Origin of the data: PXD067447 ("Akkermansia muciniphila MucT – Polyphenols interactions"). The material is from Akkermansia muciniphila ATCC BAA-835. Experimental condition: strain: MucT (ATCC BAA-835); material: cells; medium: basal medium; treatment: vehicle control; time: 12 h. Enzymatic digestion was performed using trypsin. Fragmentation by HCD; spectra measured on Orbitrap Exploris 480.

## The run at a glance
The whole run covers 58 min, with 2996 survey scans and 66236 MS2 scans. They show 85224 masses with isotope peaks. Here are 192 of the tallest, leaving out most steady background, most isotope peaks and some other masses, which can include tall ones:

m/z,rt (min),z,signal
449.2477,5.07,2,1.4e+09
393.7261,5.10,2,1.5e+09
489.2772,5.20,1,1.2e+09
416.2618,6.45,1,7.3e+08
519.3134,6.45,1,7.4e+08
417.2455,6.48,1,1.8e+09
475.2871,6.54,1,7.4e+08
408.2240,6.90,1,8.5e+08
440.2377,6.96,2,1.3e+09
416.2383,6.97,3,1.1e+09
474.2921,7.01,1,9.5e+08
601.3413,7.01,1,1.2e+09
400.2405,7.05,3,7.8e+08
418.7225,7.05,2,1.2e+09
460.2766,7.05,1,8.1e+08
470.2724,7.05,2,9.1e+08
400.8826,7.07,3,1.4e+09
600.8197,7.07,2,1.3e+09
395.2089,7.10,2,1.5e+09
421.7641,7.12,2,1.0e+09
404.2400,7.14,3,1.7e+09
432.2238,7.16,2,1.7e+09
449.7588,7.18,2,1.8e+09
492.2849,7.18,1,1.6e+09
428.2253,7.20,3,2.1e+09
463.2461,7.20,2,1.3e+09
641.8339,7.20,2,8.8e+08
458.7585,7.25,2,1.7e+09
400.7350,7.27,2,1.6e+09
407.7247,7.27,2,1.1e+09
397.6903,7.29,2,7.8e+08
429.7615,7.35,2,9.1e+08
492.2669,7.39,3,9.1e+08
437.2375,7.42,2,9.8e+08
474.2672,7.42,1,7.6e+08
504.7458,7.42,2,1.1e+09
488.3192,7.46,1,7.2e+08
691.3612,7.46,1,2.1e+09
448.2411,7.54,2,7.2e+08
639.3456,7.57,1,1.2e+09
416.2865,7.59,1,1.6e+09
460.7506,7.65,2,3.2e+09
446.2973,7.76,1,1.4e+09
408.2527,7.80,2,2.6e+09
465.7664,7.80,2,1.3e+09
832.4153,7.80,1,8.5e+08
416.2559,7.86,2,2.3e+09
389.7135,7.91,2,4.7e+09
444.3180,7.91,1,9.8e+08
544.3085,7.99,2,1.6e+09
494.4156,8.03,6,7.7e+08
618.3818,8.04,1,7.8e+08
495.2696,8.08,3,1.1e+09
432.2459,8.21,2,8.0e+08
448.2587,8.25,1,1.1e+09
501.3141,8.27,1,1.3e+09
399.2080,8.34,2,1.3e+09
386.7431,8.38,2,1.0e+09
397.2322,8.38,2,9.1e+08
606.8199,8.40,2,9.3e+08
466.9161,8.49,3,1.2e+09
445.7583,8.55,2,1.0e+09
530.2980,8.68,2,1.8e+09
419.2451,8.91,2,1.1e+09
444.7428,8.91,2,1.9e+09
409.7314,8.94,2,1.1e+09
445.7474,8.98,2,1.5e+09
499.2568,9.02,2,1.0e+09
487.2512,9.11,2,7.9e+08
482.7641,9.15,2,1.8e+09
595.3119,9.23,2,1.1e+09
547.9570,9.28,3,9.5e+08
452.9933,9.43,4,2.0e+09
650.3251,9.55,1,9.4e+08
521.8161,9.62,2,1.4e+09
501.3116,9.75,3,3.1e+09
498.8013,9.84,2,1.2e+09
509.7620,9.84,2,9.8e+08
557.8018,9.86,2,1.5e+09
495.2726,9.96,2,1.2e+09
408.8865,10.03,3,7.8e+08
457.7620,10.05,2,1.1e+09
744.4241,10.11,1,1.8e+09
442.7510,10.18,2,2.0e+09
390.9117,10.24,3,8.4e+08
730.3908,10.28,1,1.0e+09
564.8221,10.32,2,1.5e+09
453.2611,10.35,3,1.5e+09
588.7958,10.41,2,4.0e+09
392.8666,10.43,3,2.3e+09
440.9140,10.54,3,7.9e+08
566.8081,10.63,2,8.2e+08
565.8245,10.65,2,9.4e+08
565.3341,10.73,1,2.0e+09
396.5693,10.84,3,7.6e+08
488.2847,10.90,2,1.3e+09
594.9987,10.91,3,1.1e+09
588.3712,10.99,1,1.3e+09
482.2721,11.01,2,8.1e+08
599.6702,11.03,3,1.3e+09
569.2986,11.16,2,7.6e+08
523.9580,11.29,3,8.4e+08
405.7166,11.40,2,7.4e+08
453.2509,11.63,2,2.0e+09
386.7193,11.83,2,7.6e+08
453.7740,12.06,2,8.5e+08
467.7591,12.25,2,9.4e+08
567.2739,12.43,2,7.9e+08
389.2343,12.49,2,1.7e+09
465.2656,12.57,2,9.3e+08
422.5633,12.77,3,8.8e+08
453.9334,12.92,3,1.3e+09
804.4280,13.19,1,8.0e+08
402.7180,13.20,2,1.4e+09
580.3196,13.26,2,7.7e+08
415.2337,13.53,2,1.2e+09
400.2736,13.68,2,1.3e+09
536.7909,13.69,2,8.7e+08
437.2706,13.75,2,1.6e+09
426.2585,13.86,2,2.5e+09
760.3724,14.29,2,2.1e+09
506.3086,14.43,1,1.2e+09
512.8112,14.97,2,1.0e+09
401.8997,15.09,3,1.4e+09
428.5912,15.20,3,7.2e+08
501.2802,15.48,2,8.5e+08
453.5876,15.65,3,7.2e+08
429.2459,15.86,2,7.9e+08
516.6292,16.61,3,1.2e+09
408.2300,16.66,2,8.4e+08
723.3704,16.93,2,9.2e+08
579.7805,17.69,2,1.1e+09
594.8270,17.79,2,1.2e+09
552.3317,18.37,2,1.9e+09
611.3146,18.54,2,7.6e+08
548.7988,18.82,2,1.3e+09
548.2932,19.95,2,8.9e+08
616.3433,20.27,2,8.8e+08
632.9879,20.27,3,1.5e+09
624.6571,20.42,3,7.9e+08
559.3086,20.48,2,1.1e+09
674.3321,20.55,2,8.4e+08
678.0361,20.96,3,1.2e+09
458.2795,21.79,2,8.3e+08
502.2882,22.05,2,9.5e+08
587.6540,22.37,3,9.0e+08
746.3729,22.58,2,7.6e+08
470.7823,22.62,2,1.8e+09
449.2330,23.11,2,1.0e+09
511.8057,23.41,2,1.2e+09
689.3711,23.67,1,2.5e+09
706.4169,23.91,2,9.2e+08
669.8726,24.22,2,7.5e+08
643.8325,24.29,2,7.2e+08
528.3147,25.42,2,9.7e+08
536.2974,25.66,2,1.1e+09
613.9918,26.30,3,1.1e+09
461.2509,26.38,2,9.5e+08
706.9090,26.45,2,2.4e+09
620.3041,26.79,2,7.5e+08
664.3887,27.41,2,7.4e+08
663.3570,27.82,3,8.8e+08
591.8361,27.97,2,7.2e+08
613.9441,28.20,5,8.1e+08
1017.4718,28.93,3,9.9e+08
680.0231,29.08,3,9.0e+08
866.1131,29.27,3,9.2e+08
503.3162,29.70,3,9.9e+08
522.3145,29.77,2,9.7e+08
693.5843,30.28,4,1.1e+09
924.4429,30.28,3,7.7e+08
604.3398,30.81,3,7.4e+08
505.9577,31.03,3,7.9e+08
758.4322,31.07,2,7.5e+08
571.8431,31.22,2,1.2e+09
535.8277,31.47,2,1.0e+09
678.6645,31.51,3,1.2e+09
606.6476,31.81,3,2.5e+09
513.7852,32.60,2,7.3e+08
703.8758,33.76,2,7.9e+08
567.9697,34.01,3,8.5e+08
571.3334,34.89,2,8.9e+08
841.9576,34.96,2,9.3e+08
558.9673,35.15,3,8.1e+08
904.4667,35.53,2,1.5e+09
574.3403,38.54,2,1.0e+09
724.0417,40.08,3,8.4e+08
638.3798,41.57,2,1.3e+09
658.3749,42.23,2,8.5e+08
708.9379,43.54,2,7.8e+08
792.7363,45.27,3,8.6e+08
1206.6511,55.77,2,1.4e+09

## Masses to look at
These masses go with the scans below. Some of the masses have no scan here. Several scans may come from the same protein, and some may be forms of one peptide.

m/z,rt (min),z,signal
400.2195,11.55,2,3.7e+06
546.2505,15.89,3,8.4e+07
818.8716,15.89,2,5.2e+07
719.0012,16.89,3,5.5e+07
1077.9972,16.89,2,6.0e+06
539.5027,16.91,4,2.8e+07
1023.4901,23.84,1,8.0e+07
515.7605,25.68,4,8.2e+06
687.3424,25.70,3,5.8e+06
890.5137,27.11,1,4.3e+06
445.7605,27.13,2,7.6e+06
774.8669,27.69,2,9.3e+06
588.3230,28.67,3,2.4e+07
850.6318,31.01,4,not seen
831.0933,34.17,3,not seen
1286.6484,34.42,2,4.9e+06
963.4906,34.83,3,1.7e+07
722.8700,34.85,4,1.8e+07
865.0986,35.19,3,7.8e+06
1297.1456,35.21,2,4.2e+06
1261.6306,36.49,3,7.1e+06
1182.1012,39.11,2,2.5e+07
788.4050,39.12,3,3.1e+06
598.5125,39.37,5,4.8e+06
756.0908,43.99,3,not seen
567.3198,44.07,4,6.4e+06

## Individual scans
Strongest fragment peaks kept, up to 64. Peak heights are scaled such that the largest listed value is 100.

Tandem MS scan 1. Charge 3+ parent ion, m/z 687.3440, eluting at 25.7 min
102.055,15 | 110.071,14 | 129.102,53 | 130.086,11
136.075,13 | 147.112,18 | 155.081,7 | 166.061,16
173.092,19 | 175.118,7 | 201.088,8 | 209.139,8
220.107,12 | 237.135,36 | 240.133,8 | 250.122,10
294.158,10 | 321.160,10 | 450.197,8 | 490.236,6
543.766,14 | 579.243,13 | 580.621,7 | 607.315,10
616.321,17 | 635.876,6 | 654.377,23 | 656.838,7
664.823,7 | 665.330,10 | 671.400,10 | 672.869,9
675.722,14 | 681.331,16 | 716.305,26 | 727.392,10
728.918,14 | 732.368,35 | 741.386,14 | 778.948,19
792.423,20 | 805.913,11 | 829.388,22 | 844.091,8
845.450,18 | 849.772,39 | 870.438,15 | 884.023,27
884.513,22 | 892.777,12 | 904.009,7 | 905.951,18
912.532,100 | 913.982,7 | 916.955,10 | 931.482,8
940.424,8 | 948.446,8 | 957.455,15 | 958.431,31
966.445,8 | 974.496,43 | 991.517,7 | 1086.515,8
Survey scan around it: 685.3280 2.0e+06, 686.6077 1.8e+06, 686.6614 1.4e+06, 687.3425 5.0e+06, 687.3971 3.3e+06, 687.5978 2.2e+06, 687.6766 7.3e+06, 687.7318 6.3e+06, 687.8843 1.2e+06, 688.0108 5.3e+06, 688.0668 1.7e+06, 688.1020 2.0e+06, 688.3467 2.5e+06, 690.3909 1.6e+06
Possible sequences:
1. AFRDLELEKELHEEACK - 0.99
Source protein: Fumarate hydratase class I (Amuc_2144, B2UPS4)
Marked peaks:
  102.055 E immonium
  110.071 H immonium
  129.102 y1-H2O
  130.086 y1-NH3
  147.112 y1
  173.092 internal-EA-CO
  201.088 internal-EA
  250.122 y2
  321.160 y3
  450.197 y4
  490.236 b4
  543.766 y9++
  579.243 y5
  607.315 b10-H2O++
  616.321 b10++
  664.823 y11++
  665.330 y11++ isotope
  672.869 b11++
  681.331 precursor-H2O+++
  716.305 y6
  732.368 b6
  741.386 b12++
  805.913 b13++
  829.388 y7
  845.450 b7
  870.438 b14++
  905.951 b15++
  940.424 y8-H2O
  948.446 b16-H2O++
  957.455 b16++
  958.431 y8
  974.496 b8
  1086.515 y9

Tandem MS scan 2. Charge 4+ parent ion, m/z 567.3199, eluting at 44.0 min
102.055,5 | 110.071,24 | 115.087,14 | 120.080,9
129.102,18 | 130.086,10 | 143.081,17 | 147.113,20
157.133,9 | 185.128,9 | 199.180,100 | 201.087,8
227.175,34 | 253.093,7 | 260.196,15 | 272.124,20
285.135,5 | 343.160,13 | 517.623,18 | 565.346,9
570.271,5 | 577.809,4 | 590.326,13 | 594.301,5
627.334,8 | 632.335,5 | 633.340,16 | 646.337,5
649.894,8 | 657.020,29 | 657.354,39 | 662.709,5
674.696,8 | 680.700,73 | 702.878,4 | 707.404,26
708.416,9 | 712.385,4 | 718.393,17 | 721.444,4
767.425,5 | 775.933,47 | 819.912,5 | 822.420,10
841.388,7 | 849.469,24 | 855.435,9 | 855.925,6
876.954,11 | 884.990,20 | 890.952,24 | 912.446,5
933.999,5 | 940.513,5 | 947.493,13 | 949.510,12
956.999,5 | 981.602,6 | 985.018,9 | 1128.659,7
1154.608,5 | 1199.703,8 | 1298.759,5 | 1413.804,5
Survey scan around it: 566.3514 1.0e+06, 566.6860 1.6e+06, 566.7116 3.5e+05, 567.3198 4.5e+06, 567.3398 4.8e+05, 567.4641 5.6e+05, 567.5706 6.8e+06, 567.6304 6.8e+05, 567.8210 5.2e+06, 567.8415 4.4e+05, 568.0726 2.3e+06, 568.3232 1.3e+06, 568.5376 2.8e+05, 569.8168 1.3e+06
Possible sequences:
1. LLAAEAFHDVAFFLRPAHLK - 0.99
Source protein: Fumarate hydratase class I (Amuc_2144, B2UPS4)
Marked peaks:
  102.055 E immonium
  110.071 H immonium
  115.087 internal-AA-CO
  120.080 F immonium
  129.102 y1-H2O
  130.086 y1-NH3
  143.081 internal-AA
  147.113 y1
  157.133 internal-LA-CO
  185.128 internal-LA
  199.180 a2
  201.087 internal-AE
  227.175 b2
  253.093 internal-HD
  260.196 y2
  272.124 internal-AAE
  285.135 internal-FH
  343.160 internal-AAEA
  517.623 y13+++
  565.346 y5
  590.326 y15+++
  633.340 y16+++
  649.894 y11++
  657.020 y17+++
  657.354 y17+++ isotope
  680.700 y18+++
  707.404 y12++
  718.393 y19+++
  721.444 y6
  767.425 y13-NH3++
  775.933 y13++
  849.469 y14++
  884.990 y15++
  949.510 y16++
  981.602 y8
  985.018 y17++
  1128.659 y9
  1199.703 y10
  1298.759 y11
  1413.804 y12

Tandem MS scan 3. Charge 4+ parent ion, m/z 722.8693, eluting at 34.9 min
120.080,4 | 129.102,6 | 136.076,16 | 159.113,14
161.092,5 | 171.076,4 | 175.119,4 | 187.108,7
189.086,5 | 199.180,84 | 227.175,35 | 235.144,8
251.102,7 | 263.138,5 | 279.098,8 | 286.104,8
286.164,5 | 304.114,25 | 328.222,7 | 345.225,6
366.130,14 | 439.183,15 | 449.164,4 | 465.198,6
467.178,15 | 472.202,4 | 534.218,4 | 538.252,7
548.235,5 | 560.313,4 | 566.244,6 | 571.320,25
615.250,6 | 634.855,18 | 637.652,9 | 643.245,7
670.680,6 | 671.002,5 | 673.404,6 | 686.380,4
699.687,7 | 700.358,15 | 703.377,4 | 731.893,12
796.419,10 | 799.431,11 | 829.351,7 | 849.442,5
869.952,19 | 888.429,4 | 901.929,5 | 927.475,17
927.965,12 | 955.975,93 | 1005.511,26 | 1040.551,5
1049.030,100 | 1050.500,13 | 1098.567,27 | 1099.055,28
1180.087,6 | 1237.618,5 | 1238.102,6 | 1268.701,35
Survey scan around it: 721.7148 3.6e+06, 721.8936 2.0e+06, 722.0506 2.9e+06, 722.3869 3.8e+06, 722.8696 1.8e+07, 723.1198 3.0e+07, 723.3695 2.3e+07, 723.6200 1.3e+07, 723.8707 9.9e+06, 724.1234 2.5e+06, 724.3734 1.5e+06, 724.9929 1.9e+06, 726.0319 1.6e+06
Possible sequences:
1. LITSDYVSVGDFEGHPMLKVEPEGLR - 0.99
Source protein: Fumarate hydratase class I (Amuc_2144, B2UPS4)
Marked peaks:
  120.080 F immonium
  136.076 Y immonium
  159.113 internal-VS-CO
  161.092 internal-TS-CO
  171.076 internal-TS-H2O
  175.119 y1
  187.108 internal-VS
  189.086 internal-TS
  199.180 a2
  227.175 b2
  235.144 internal-YV-CO
  251.102 internal-DY-CO
  263.138 internal-YV
  279.098 internal-DY
  286.104 internal-TSD-H2O
  286.164 y5++
  304.114 internal-TSD
  328.222 b3
  345.225 y3
  366.130 internal-SDY
  449.164 internal-GDFE
  465.198 internal-SDYV
  467.178 internal-TSDY
  571.320 y5
  634.855 y11++
  637.652 y17+++
  670.680 y18+++
  699.687 y19+++
  700.358 y6
  703.377 y12++
  731.893 y13++
  796.419 y14++
  799.431 y7
  869.952 y15++
  927.475 y16++
  955.975 y17++
  1005.511 y18++
  1049.030 y19++
  1098.567 y20++
  1180.087 y21++
  1237.618 y22++
  1268.701 y11

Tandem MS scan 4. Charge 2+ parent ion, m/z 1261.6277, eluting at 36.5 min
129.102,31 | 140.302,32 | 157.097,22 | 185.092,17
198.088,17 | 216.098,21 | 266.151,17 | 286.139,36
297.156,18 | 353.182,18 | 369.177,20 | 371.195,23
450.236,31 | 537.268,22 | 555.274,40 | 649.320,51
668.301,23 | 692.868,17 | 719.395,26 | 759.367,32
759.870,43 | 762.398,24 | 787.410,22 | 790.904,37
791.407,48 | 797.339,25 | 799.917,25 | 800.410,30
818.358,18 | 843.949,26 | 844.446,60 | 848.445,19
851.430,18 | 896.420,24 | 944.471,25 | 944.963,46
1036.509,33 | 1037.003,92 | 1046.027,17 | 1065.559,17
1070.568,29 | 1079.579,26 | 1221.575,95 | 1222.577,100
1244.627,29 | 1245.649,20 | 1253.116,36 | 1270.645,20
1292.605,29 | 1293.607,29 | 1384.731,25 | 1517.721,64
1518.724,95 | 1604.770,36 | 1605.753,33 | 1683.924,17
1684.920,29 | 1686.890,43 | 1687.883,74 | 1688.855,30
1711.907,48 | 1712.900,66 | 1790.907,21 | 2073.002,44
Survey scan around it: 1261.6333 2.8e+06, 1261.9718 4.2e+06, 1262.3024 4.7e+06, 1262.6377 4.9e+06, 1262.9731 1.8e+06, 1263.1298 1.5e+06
Possible sequences:
1. MSTLGTAACPPYHIAFVIGGTSAEK - 0.60
Source protein: Fumarate hydratase class I (Amuc_2144, B2UPS4), if the peptide is right
Marked peaks:
  129.102 y1-H2O
  198.088 internal-GGT-H2O
  216.098 internal-GGT
  649.320 y7
  762.398 y8
  818.358 b9-H2O
  843.949 y16++
  844.446 y9-NH3
  1037.003 y21-NH3++
  1079.579 y11
  1253.116 precursor-NH3++
  1686.890 y16
  1687.883 y16 isotope
  2073.002 y21-NH3
Probable second peptide in the scan: GVEFPTRPGESLINTIPSPSVSPGAAPEVVESNYER, charge 3, m/z 1261.64; its peaks: b2 157.097, b3 286.139, y5 668.301, b7 787.410, y7 896.420, y10 1221.575, b12 1270.645, y14 1517.721, y15 1604.770, b16 1711.907

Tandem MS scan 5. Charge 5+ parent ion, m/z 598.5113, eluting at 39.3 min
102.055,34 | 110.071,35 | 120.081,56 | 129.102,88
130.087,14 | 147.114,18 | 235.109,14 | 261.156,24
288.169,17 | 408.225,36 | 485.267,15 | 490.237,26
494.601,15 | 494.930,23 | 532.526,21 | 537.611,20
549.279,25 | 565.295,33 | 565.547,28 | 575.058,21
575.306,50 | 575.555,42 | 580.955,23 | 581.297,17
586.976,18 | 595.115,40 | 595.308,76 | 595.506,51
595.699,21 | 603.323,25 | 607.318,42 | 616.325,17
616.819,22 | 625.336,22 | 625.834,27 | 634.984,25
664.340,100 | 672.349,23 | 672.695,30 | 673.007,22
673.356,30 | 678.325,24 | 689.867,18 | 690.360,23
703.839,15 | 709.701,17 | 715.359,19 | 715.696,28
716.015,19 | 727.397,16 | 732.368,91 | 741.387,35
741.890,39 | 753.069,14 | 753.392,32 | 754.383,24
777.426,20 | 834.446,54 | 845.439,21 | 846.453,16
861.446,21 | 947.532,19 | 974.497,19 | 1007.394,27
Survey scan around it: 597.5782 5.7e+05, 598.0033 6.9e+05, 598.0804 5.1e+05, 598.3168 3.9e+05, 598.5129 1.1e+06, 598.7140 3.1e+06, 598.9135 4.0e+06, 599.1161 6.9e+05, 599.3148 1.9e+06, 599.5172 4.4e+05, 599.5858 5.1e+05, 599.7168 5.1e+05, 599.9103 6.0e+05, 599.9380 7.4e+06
Against scan 1, the neutral mass is about 928.51 Da heavier. The peaks in common include that scan's b4, b6, b7, b8, b10++, b12++ and y1.
Possible sequences:
1. AFRDLELEKELHEEACKLGLGAQFGGK - 0.99
Source protein: Fumarate hydratase class I (Amuc_2144, B2UPS4)
Marked peaks:
  102.055 E immonium
  110.071 H immonium
  120.081 F immonium
  129.102 y1-H2O
  130.087 y1-NH3
  147.114 y1
  261.156 y3
  408.225 y4
  490.237 b4
  494.601 b12+++
  537.611 b13+++
  581.297 y12-NH3++
  595.115 precursor-NH3^5
  603.323 b5
  607.318 y6
  616.325 b10++
  616.819 y13-NH3++
  625.336 y13++
  625.834 y13++ isotope
  664.340 y7
  672.349 y19+++
  689.867 y14++
  715.359 y20+++
  715.696 y20+++ isotope
  732.368 b6
  741.387 b12++
  741.890 b12++ isotope
  753.069 y21+++
  754.383 y15++
  777.426 y8
  834.446 y9
  845.439 b7
  947.532 y10
  974.497 b8

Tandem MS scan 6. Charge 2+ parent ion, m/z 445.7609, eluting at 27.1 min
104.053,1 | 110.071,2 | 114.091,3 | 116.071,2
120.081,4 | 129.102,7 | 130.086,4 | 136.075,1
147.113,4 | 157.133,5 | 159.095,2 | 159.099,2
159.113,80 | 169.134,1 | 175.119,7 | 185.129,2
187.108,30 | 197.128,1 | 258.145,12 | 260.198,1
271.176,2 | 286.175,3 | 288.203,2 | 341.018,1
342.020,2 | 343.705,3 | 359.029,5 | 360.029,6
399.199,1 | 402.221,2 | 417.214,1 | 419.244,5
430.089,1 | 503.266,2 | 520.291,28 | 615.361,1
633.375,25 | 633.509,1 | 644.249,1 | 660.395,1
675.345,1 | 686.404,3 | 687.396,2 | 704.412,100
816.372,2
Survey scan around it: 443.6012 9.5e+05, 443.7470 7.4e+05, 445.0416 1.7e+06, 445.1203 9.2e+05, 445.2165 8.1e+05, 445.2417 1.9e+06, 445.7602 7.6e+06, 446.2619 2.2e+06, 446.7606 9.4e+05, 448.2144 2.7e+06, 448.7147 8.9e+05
Possible sequences:
1. SVALTMLR - 0.99
Source protein: Fumarate hydratase class I (Amuc_2144, B2UPS4)
Marked peaks:
  104.053 M immonium
  157.133 internal-AL-CO
  159.113 a2
  175.119 y1
  185.129 internal-AL
  187.108 b2
  258.145 b3
  271.176 y2-NH3
  286.175 internal-ALT
  288.203 y2
  343.705 y6-H2O++
  402.221 y3-NH3
  417.214 internal-ALTM
  419.244 y3
  503.266 y4-NH3
  520.291 y4
  615.361 y5-H2O
  633.375 y5
  686.404 y6-H2O
  704.412 y6

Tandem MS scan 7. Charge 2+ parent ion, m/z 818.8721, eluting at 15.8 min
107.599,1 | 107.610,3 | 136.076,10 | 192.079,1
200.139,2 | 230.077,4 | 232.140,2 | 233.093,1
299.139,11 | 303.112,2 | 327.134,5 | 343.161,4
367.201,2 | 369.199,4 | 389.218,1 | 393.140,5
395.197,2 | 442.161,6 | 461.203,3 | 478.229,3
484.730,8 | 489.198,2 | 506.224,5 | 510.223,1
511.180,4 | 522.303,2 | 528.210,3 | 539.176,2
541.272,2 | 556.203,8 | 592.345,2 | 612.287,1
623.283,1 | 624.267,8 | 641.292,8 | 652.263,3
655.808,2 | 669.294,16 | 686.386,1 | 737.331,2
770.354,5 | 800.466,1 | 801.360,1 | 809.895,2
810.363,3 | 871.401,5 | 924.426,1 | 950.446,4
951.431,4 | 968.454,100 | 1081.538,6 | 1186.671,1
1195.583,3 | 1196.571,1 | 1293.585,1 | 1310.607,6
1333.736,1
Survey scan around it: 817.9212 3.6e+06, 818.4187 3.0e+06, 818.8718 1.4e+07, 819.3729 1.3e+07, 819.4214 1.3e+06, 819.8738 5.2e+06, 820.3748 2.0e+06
Possible sequences:
1. YYDNLPTTGNEHGR - 0.99
Source protein: Fumarate hydratase class I (Amuc_2144, B2UPS4)
Marked peaks:
  136.076 Y immonium
  230.077 internal-DN
  232.140 y2
  299.139 a2
  327.134 b2
  343.161 internal-DNL
  369.199 y3
  393.140 internal-YDN
  442.161 b3
  484.730 y9++
  506.224 internal-YDNL
  528.210 a4
  539.176 b4-NH3
  541.272 y10++
  556.203 b4
  612.287 y5
  641.292 a5
  652.263 b5-NH3
  655.808 y12++
  669.294 b5
  770.354 y7
  810.363 precursor-NH3++
  871.401 y8
  950.446 y9-H2O
  951.431 y9-NH3
  1081.538 y10
  1195.583 y11
  1293.585 y12-NH3
  1310.607 y12

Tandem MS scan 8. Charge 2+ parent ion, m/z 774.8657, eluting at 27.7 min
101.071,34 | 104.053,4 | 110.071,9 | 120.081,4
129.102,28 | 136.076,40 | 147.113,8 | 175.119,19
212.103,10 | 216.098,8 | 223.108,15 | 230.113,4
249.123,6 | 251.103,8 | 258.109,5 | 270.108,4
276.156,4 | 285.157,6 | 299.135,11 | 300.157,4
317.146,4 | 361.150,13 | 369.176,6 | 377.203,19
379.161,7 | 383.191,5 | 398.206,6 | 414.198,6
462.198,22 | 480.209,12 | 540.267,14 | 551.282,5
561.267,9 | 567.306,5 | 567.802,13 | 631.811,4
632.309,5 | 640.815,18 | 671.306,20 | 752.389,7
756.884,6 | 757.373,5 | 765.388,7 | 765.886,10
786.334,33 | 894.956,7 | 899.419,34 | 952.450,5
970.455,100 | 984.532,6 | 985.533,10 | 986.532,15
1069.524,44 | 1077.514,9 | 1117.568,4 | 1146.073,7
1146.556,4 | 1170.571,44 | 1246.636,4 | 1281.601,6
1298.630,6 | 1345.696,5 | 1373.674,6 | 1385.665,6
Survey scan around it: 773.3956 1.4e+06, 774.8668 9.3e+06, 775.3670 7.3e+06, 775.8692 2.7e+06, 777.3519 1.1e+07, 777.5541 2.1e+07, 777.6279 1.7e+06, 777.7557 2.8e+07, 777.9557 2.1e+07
Possible sequences:
1. YSQTVALDMYTEK - 0.99
Source protein: Fumarate hydratase class I (Amuc_2144, B2UPS4)
Marked peaks:
  101.071 Q immonium
  104.053 M immonium
  129.102 y1-H2O
  136.076 Y immonium
  147.113 y1
  212.103 internal-QT-H2O
  216.098 internal-SQ
  223.108 a2
  230.113 internal-QT
  251.103 b2
  276.156 y2
  299.135 internal-SQT-H2O
  300.157 internal-ALD
  317.146 internal-SQT
  361.150 b3-H2O
  377.203 y3
  379.161 b3
  462.198 b4-H2O
  480.209 b4
  540.267 y4
  561.267 b5-H2O
  632.309 b6-H2O
  640.815 y11-H2O++
  671.306 y5
  786.334 y6
  899.419 y7
  952.450 y8-H2O
  970.455 y8
  1069.524 y9
  1170.571 y10
  1281.601 y11-NH3
  1298.630 y11
  1385.665 y12

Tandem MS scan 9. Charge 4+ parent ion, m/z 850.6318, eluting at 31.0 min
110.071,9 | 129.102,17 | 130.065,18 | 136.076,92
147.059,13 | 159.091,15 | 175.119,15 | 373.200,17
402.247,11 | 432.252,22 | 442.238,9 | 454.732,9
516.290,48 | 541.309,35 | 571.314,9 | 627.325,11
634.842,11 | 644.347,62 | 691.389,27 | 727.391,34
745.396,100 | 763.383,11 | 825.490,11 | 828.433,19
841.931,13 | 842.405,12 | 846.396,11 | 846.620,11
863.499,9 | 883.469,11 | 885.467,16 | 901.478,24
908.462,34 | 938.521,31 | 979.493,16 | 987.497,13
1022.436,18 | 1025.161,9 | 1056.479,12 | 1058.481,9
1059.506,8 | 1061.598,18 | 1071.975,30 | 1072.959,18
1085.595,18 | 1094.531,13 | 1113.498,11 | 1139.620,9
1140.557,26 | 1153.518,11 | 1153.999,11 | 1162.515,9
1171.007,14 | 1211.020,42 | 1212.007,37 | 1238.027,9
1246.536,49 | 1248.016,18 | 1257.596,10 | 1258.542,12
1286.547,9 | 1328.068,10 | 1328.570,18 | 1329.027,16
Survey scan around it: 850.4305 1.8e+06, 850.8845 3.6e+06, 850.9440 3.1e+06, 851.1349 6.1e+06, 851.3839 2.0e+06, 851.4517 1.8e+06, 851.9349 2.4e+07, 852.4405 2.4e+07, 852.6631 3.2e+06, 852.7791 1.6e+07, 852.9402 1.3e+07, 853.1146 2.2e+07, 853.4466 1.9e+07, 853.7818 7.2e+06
Possible sequences:
1. KGQQVWTGC[Propionamide]DDCEQLSHGVYDAYTQNNLR - 0.90
Source protein: Fumarate hydratase class I (Amuc_2144, B2UPS4)
Marked peaks:
  110.071 H immonium
  136.076 Y immonium
  159.091 W immonium
  175.119 y1
  373.200 y6++
  402.247 y3
  442.238 b4
  454.732 y7++
  516.290 y4
  541.309 b5
  627.325 y5-NH3
  644.347 y5
  727.391 b6
  745.396 y6
  828.433 b7
  885.467 b8
  908.462 y7
  979.493 y8
  1022.436 b18++
  1059.506 b9
  1071.975 b19++
  1094.531 y9
  1113.498 y19++
  1153.518 b20++
  1162.515 y20-NH3++
  1171.007 y20++
  1211.020 b21++
  1238.027 b22-NH3++
  1246.536 b22++
  1257.596 y10
  1286.547 y22++
  1328.068 b23++
  1328.570 y23-NH3++

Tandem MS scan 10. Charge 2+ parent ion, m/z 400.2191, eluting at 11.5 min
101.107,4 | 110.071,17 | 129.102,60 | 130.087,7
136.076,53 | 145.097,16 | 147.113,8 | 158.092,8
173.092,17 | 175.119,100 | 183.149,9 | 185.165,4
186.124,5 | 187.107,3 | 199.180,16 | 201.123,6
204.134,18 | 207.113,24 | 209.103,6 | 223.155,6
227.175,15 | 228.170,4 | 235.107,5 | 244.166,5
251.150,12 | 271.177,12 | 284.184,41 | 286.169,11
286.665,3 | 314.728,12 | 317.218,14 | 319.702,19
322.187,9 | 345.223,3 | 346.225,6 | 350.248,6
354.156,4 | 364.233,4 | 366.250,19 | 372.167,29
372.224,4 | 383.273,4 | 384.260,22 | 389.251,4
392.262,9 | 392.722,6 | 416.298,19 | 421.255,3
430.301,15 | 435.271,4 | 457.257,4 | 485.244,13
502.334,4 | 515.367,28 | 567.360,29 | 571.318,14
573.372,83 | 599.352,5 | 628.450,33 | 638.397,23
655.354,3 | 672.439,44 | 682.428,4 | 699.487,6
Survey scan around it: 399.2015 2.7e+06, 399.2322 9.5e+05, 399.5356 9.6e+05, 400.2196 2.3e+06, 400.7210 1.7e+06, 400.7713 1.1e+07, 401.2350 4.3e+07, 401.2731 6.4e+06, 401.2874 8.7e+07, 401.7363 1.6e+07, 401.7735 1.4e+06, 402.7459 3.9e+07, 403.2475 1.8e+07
Against scan 3, the neutral mass is about 2089.02 Da lighter. The peaks in common include that scan's y1, y3, y5 and y5++.
Possible sequences:
1. VEPEGLR - 0.85
Source protein: Fumarate hydratase class I (Amuc_2144, B2UPS4)
Marked peaks:
  158.092 y1-NH3
  175.119 y1
  201.123 a2
  271.177 y2-NH3
  286.169 y5++
  345.223 y3
  571.318 y5

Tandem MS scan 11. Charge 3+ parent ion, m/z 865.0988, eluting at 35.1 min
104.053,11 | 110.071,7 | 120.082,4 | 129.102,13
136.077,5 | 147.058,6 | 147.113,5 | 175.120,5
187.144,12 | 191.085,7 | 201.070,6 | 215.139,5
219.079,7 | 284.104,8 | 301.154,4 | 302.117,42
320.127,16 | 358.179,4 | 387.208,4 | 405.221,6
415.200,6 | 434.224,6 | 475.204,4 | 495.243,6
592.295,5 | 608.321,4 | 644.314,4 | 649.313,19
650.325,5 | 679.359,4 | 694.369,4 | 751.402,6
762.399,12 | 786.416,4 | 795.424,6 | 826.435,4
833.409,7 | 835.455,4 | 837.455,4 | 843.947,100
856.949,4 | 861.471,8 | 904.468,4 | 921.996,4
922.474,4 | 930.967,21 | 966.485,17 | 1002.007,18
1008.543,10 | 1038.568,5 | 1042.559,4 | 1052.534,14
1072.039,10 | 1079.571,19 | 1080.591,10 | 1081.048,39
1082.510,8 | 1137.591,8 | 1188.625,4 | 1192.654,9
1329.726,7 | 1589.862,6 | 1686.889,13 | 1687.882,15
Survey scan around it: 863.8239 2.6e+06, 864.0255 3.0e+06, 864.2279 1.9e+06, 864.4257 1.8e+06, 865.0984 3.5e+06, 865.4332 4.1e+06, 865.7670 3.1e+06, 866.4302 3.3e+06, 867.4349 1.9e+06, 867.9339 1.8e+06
Possible sequences:
1. MSTLGTAAC[Propionamide]PPYHIAFVIGGTSAEK - 0.90
Source protein: Fumarate hydratase class I (Amuc_2144, B2UPS4)
Marked peaks:
  104.053 M immonium
  110.071 H immonium
  120.082 F immonium
  129.102 y1-H2O
  136.077 Y immonium
  147.113 y1
  187.144 internal-TL-CO
  191.085 a2
  201.070 b2-H2O
  215.139 internal-TL
  219.079 b2
  302.117 b3-H2O
  320.127 b3
  358.179 internal-PPY
  415.200 b4-H2O
  434.224 y4
  592.295 y6
  608.321 internal-PPYHI
  644.314 b7-H2O
  649.313 y7
  679.359 internal-PPYHIA
  762.399 y8
  786.416 y15-H2O++
  795.424 y15++
  843.947 y16++
  861.471 y9
  922.474 y17-NH3++
  930.967 y17++
  966.485 y18++
  1002.007 y19++
  1008.543 y10
  1052.534 y20++
  1072.039 y21-H2O++
  1079.571 y11
  1081.048 y21++
  1137.591 y22++
  1192.654 y12
  1329.726 y13
  1589.862 y15
  1686.889 y16
  1687.882 y16 isotope

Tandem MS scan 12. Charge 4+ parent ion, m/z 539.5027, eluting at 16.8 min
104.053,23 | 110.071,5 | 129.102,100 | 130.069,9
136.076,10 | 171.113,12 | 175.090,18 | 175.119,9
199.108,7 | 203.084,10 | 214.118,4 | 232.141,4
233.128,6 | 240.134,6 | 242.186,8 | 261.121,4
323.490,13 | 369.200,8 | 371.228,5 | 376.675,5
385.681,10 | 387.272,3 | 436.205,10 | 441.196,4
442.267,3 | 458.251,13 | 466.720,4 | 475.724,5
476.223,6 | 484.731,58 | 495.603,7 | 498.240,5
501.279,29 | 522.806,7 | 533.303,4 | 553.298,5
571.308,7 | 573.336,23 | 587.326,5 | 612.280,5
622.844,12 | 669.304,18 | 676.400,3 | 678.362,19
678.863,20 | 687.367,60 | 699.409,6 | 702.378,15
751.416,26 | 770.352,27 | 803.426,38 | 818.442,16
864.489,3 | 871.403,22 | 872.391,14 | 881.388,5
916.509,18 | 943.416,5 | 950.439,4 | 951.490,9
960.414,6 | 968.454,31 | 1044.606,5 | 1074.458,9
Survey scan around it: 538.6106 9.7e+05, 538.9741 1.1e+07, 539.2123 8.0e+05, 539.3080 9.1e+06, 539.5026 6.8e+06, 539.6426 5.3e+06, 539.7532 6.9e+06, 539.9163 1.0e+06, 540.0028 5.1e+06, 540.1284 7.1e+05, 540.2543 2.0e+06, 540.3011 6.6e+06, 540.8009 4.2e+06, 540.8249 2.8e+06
Against scan 7, this peptide measures about 518.25 Da heavier. The peaks in common include that scan's y2, y3, y5, y7, y8 and y9++. Moved by the same mass: that scan's b3 to 960.414 (b8 here), b4 to 1074.458 (b9 here).
Possible sequences:
1. MASTKYYDNLPTTGNEHGR - 0.99
Source protein: Fumarate hydratase class I (Amuc_2144, B2UPS4)
Marked peaks:
  104.053 M immonium
  110.071 H immonium
  136.076 Y immonium
  175.090 a2
  175.119 y1
  203.084 b2
  232.141 y2
  323.490 y9+++
  369.200 y3
  376.675 y7-H2O++
  385.681 y7++
  436.205 y8++
  475.724 y9-H2O++
  476.223 y9-NH3++
  484.731 y9++
  498.240 y4
  612.280 y5
  669.304 y6
  770.352 y7
  871.403 y8
  950.439 y9-H2O
  960.414 b8
  968.454 y9
  1074.458 b9
Probable second peptide in the scan: IKEAEKITEGELVR, charge 3, m/z 538.97; its peaks: b2 242.186, b3 371.228, y3 387.272, b4 442.267, b5 571.308, y5 573.336, y6 702.378, y7 803.426, y8 916.509, y9 1044.606

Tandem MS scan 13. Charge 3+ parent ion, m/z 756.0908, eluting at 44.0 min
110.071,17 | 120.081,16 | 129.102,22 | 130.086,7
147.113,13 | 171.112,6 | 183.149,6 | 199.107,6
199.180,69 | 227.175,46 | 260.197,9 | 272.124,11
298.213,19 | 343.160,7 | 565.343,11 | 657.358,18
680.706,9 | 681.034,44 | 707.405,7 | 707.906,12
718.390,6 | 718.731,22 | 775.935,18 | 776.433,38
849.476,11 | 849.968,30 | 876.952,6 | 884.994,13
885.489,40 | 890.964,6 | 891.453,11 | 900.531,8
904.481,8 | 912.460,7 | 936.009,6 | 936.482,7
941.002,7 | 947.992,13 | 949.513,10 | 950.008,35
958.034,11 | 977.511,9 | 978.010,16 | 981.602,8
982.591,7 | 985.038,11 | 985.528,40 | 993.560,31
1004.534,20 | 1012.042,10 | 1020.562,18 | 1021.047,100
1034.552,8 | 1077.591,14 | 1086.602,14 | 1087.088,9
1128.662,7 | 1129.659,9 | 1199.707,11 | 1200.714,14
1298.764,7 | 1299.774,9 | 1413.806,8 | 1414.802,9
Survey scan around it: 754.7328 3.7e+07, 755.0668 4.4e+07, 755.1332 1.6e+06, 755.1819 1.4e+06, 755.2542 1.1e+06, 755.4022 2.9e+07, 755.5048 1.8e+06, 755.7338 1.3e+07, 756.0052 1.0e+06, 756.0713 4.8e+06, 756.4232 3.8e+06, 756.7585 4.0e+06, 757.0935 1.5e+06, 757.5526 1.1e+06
Same neutral mass as scan 2, at another charge and at about the same time. Recurring here: that scan's y12, y12++, y13++, y14++, y15++, y16++, y17++ and y19+++.
Possible sequences:
1. LLAAEAFHDVAFFLRPAHLK - 0.99
Source protein: Fumarate hydratase class I (Amuc_2144, B2UPS4)
Marked peaks:
  110.071 H immonium
  120.081 F immonium
  129.102 y1-H2O
  130.086 y1-NH3
  147.113 y1
  199.180 a2
  227.175 b2
  260.197 y2
  272.124 internal-AAE
  298.213 b3
  343.160 internal-AAEA
  565.343 y5
  707.405 y12++
  707.906 y12++ isotope
  718.390 y19+++
  775.935 y13++
  849.476 y14++
  884.994 y15++
  941.002 y16-NH3++
  949.513 y16++
  981.602 y8
  985.038 y17++
  1012.042 y18-NH3++
  1020.562 y18++
  1128.662 y9
  1129.659 y9 isotope
  1199.707 y10
  1200.714 y10 isotope
  1298.764 y11
  1299.774 y11 isotope
  1413.806 y12
  1414.802 y12 isotope

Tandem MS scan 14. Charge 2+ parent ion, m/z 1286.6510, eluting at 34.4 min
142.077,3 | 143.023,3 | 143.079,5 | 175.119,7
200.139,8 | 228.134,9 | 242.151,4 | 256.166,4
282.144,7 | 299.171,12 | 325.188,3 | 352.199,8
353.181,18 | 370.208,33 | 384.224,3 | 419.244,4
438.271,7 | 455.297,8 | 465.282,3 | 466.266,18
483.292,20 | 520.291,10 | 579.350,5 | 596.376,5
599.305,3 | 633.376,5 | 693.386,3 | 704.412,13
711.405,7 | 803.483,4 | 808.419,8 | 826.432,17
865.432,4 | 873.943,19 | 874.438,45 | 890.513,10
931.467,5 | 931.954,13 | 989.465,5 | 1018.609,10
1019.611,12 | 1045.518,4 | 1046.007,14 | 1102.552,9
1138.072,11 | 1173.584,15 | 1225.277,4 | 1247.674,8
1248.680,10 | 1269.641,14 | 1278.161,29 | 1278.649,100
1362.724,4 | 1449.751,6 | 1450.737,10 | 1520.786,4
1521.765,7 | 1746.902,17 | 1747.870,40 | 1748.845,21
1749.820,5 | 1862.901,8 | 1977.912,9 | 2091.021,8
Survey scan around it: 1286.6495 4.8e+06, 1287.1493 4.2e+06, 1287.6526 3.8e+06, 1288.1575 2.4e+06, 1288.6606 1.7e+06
Against scan 6, this peptide measures about 1681.78 Da heavier. Recurring here: that scan's y1, y3, y4, y5 and y6.
Possible sequences:
1. QVAAILDDPEASDNDKSVALTMLR - 0.99
Source protein: Fumarate hydratase class I (Amuc_2144, B2UPS4)
Marked peaks:
  175.119 y1
  200.139 a2
  228.134 b2
  242.151 internal-VAA
  256.166 internal-AAI
  282.144 b3-NH3
  299.171 b3
  352.199 b4-H2O
  353.181 b4-NH3
  370.208 b4
  419.244 y3
  455.297 a5
  465.282 b5-H2O
  466.266 b5-NH3
  483.292 b5
  520.291 y4
  579.350 b6-NH3
  596.376 b6
  633.376 y5
  693.386 b7-H2O
  704.412 y6
  711.405 b7
  803.483 y7
  808.419 b8-H2O
  826.432 b8
  865.432 y16-NH3++
  873.943 y16++
  890.513 y8
  1018.609 y9
  1019.611 y9 isotope
  1045.518 y19++
  1247.674 y11
  1248.680 y11 isotope
  1362.724 y12
  1449.751 y13
  1520.786 y14

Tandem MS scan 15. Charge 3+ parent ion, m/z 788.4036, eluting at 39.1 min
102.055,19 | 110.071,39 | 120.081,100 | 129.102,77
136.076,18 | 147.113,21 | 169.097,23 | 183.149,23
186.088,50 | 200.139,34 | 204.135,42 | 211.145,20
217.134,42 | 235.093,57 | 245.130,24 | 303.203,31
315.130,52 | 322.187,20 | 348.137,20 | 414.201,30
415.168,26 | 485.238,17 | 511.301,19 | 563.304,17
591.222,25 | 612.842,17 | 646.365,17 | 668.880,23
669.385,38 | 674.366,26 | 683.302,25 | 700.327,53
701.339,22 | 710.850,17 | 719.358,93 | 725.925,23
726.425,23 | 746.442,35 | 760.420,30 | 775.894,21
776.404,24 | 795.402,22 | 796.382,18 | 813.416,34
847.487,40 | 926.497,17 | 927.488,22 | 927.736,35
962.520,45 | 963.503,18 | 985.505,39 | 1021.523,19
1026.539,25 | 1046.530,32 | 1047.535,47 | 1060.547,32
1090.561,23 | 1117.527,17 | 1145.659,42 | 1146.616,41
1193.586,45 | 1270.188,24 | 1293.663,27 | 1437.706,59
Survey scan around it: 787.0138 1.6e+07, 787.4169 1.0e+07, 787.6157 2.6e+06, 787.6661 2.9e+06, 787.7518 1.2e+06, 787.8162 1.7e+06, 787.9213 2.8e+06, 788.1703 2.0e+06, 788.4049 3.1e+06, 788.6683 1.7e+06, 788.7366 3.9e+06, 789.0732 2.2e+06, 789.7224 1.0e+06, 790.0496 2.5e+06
Possible sequences:
1. NAEVASAGILPFCQDTGTATIVGK - 0.99
Source protein: Fumarate hydratase class I (Amuc_2144, B2UPS4)
Marked peaks:
  102.055 E immonium
  120.081 F immonium
  129.102 y1-H2O
  147.113 y1
  183.149 internal-LP-CO
  186.088 b2
  204.135 y2
  211.145 internal-LP
  217.134 internal-PF-CO
  245.130 internal-PF
  303.203 y3
  315.130 b3
  348.137 internal-PFC
  414.201 b4
  485.238 b5
  591.222 internal-PFCQD
  683.302 b8-NH3
  700.327 b8
  710.850 y14-NH3++
  719.358 y14++
  746.442 y8
  775.894 y15++
  795.402 b9-H2O
  796.382 b9-NH3
  813.416 b9
  847.487 y9
  926.497 b10
  962.520 y10
  1193.586 y12
  1437.706 y14

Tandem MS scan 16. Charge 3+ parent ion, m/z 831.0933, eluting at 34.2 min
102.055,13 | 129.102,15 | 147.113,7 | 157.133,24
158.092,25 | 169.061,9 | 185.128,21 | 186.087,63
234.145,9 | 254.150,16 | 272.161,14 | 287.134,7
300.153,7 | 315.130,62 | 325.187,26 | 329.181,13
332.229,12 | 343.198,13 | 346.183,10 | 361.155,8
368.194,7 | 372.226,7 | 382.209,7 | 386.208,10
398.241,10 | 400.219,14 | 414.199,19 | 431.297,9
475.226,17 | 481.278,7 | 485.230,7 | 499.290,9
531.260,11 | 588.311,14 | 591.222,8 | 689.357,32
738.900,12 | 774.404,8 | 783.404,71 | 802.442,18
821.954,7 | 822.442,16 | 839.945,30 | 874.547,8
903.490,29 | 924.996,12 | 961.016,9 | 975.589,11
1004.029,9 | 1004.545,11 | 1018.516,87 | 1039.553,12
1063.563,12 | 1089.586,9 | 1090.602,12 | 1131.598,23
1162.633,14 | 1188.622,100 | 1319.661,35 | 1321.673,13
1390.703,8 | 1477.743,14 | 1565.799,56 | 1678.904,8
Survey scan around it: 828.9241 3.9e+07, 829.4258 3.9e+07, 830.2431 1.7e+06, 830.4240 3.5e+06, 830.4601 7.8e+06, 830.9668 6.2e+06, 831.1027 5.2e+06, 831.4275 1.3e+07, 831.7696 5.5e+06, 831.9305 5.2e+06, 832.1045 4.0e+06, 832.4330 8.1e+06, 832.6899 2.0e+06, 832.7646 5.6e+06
Relative to scan 15, the neutral mass is about 128.07 Da heavier. The peaks in common include that scan's b2, b3, b4, b5 and y1. Shifted by that mass, divided by the ion's charge: that scan's y10 to 1090.602 (y11 here), y12 to 1321.673 (y13 here), y14 to 1565.799 (y15 here), y14++ to 783.404 (y15++ here), y15++ to 839.945 (y16++ here).
Possible sequences:
1. NAEVASAGILPFCQDTGTATIVGKK - 0.90
Source protein: Fumarate hydratase class I (Amuc_2144, B2UPS4)
Marked peaks:
  102.055 E immonium
  129.102 y1-H2O
  147.113 y1
  158.092 a2
  169.061 b2-NH3
  186.087 b2
  287.134 a3
  300.153 internal-AEV
  315.130 b3
  329.181 internal-VASA
  332.229 y3
  414.199 b4
  431.297 y4
  485.230 b5
  591.222 internal-PFCQD
  774.404 y15-H2O++
  783.404 y15++
  839.945 y16++
  874.547 y9
  924.996 y18++
  975.589 y10
  1004.029 y20++
  1039.553 y21++
  1090.602 y11
  1321.673 y13
  1565.799 y15
  1678.904 y16

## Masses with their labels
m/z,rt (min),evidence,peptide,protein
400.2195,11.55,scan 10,VEPEGLR,Fumarate hydratase class I (B2UPS4)
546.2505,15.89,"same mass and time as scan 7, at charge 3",YYDNLPTTGNEHGR,Fumarate hydratase class I (B2UPS4)
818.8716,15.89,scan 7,YYDNLPTTGNEHGR,Fumarate hydratase class I (B2UPS4)
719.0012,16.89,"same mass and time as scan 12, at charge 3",MASTKYYDNLPTTGNEHGR,Fumarate hydratase class I (B2UPS4)
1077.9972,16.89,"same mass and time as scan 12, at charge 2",MASTKYYDNLPTTGNEHGR,Fumarate hydratase class I (B2UPS4)
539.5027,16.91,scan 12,MASTKYYDNLPTTGNEHGR,Fumarate hydratase class I (B2UPS4)
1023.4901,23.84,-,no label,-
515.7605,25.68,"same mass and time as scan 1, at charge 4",AFRDLELEKELHEEACK,Fumarate hydratase class I (B2UPS4)
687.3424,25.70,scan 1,AFRDLELEKELHEEACK,Fumarate hydratase class I (B2UPS4)
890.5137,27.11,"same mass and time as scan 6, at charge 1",SVALTMLR,Fumarate hydratase class I (B2UPS4)
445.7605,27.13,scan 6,SVALTMLR,Fumarate hydratase class I (B2UPS4)
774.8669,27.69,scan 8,YSQTVALDMYTEK,Fumarate hydratase class I (B2UPS4)
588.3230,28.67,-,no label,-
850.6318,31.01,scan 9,KGQQVWTGC[Propionamide]DDCEQLSHGVYDAYTQNNLR,Fumarate hydratase class I (B2UPS4)
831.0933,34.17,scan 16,NAEVASAGILPFCQDTGTATIVGKK,Fumarate hydratase class I (B2UPS4)
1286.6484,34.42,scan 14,QVAAILDDPEASDNDKSVALTMLR,Fumarate hydratase class I (B2UPS4)
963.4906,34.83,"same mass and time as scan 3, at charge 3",LITSDYVSVGDFEGHPMLKVEPEGLR,Fumarate hydratase class I (B2UPS4)
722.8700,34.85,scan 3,LITSDYVSVGDFEGHPMLKVEPEGLR,Fumarate hydratase class I (B2UPS4)
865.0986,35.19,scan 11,MSTLGTAAC[Propionamide]PPYHIAFVIGGTSAEK,Fumarate hydratase class I (B2UPS4)
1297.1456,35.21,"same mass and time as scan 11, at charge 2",MSTLGTAAC[Propionamide]PPYHIAFVIGGTSAEK,Fumarate hydratase class I (B2UPS4)
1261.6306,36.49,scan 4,MSTLGTAACPPYHIAFVIGGTSAEK (uncertain),"Fumarate hydratase class I (B2UPS4), if the peptide is right"
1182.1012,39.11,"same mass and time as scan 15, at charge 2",NAEVASAGILPFCQDTGTATIVGK,Fumarate hydratase class I (B2UPS4)
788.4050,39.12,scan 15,NAEVASAGILPFCQDTGTATIVGK,Fumarate hydratase class I (B2UPS4)
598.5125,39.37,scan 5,AFRDLELEKELHEEACKLGLGAQFGGK,Fumarate hydratase class I (B2UPS4)
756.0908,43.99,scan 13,LLAAEAFHDVAFFLRPAHLK,Fumarate hydratase class I (B2UPS4)
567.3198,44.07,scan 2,LLAAEAFHDVAFFLRPAHLK,Fumarate hydratase class I (B2UPS4)

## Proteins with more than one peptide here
- Scans 1, 2, 3, 5, 6, 7, 8, 9, 10, 11, 12, 13, 14, 15 and 16: 14 peptides of Fumarate hydratase class I (Amuc_2144, B2UPS4). These scans cover residues 23-158, 216-240 and 247-292 of its 548 residues. Scan 4 may belong here too.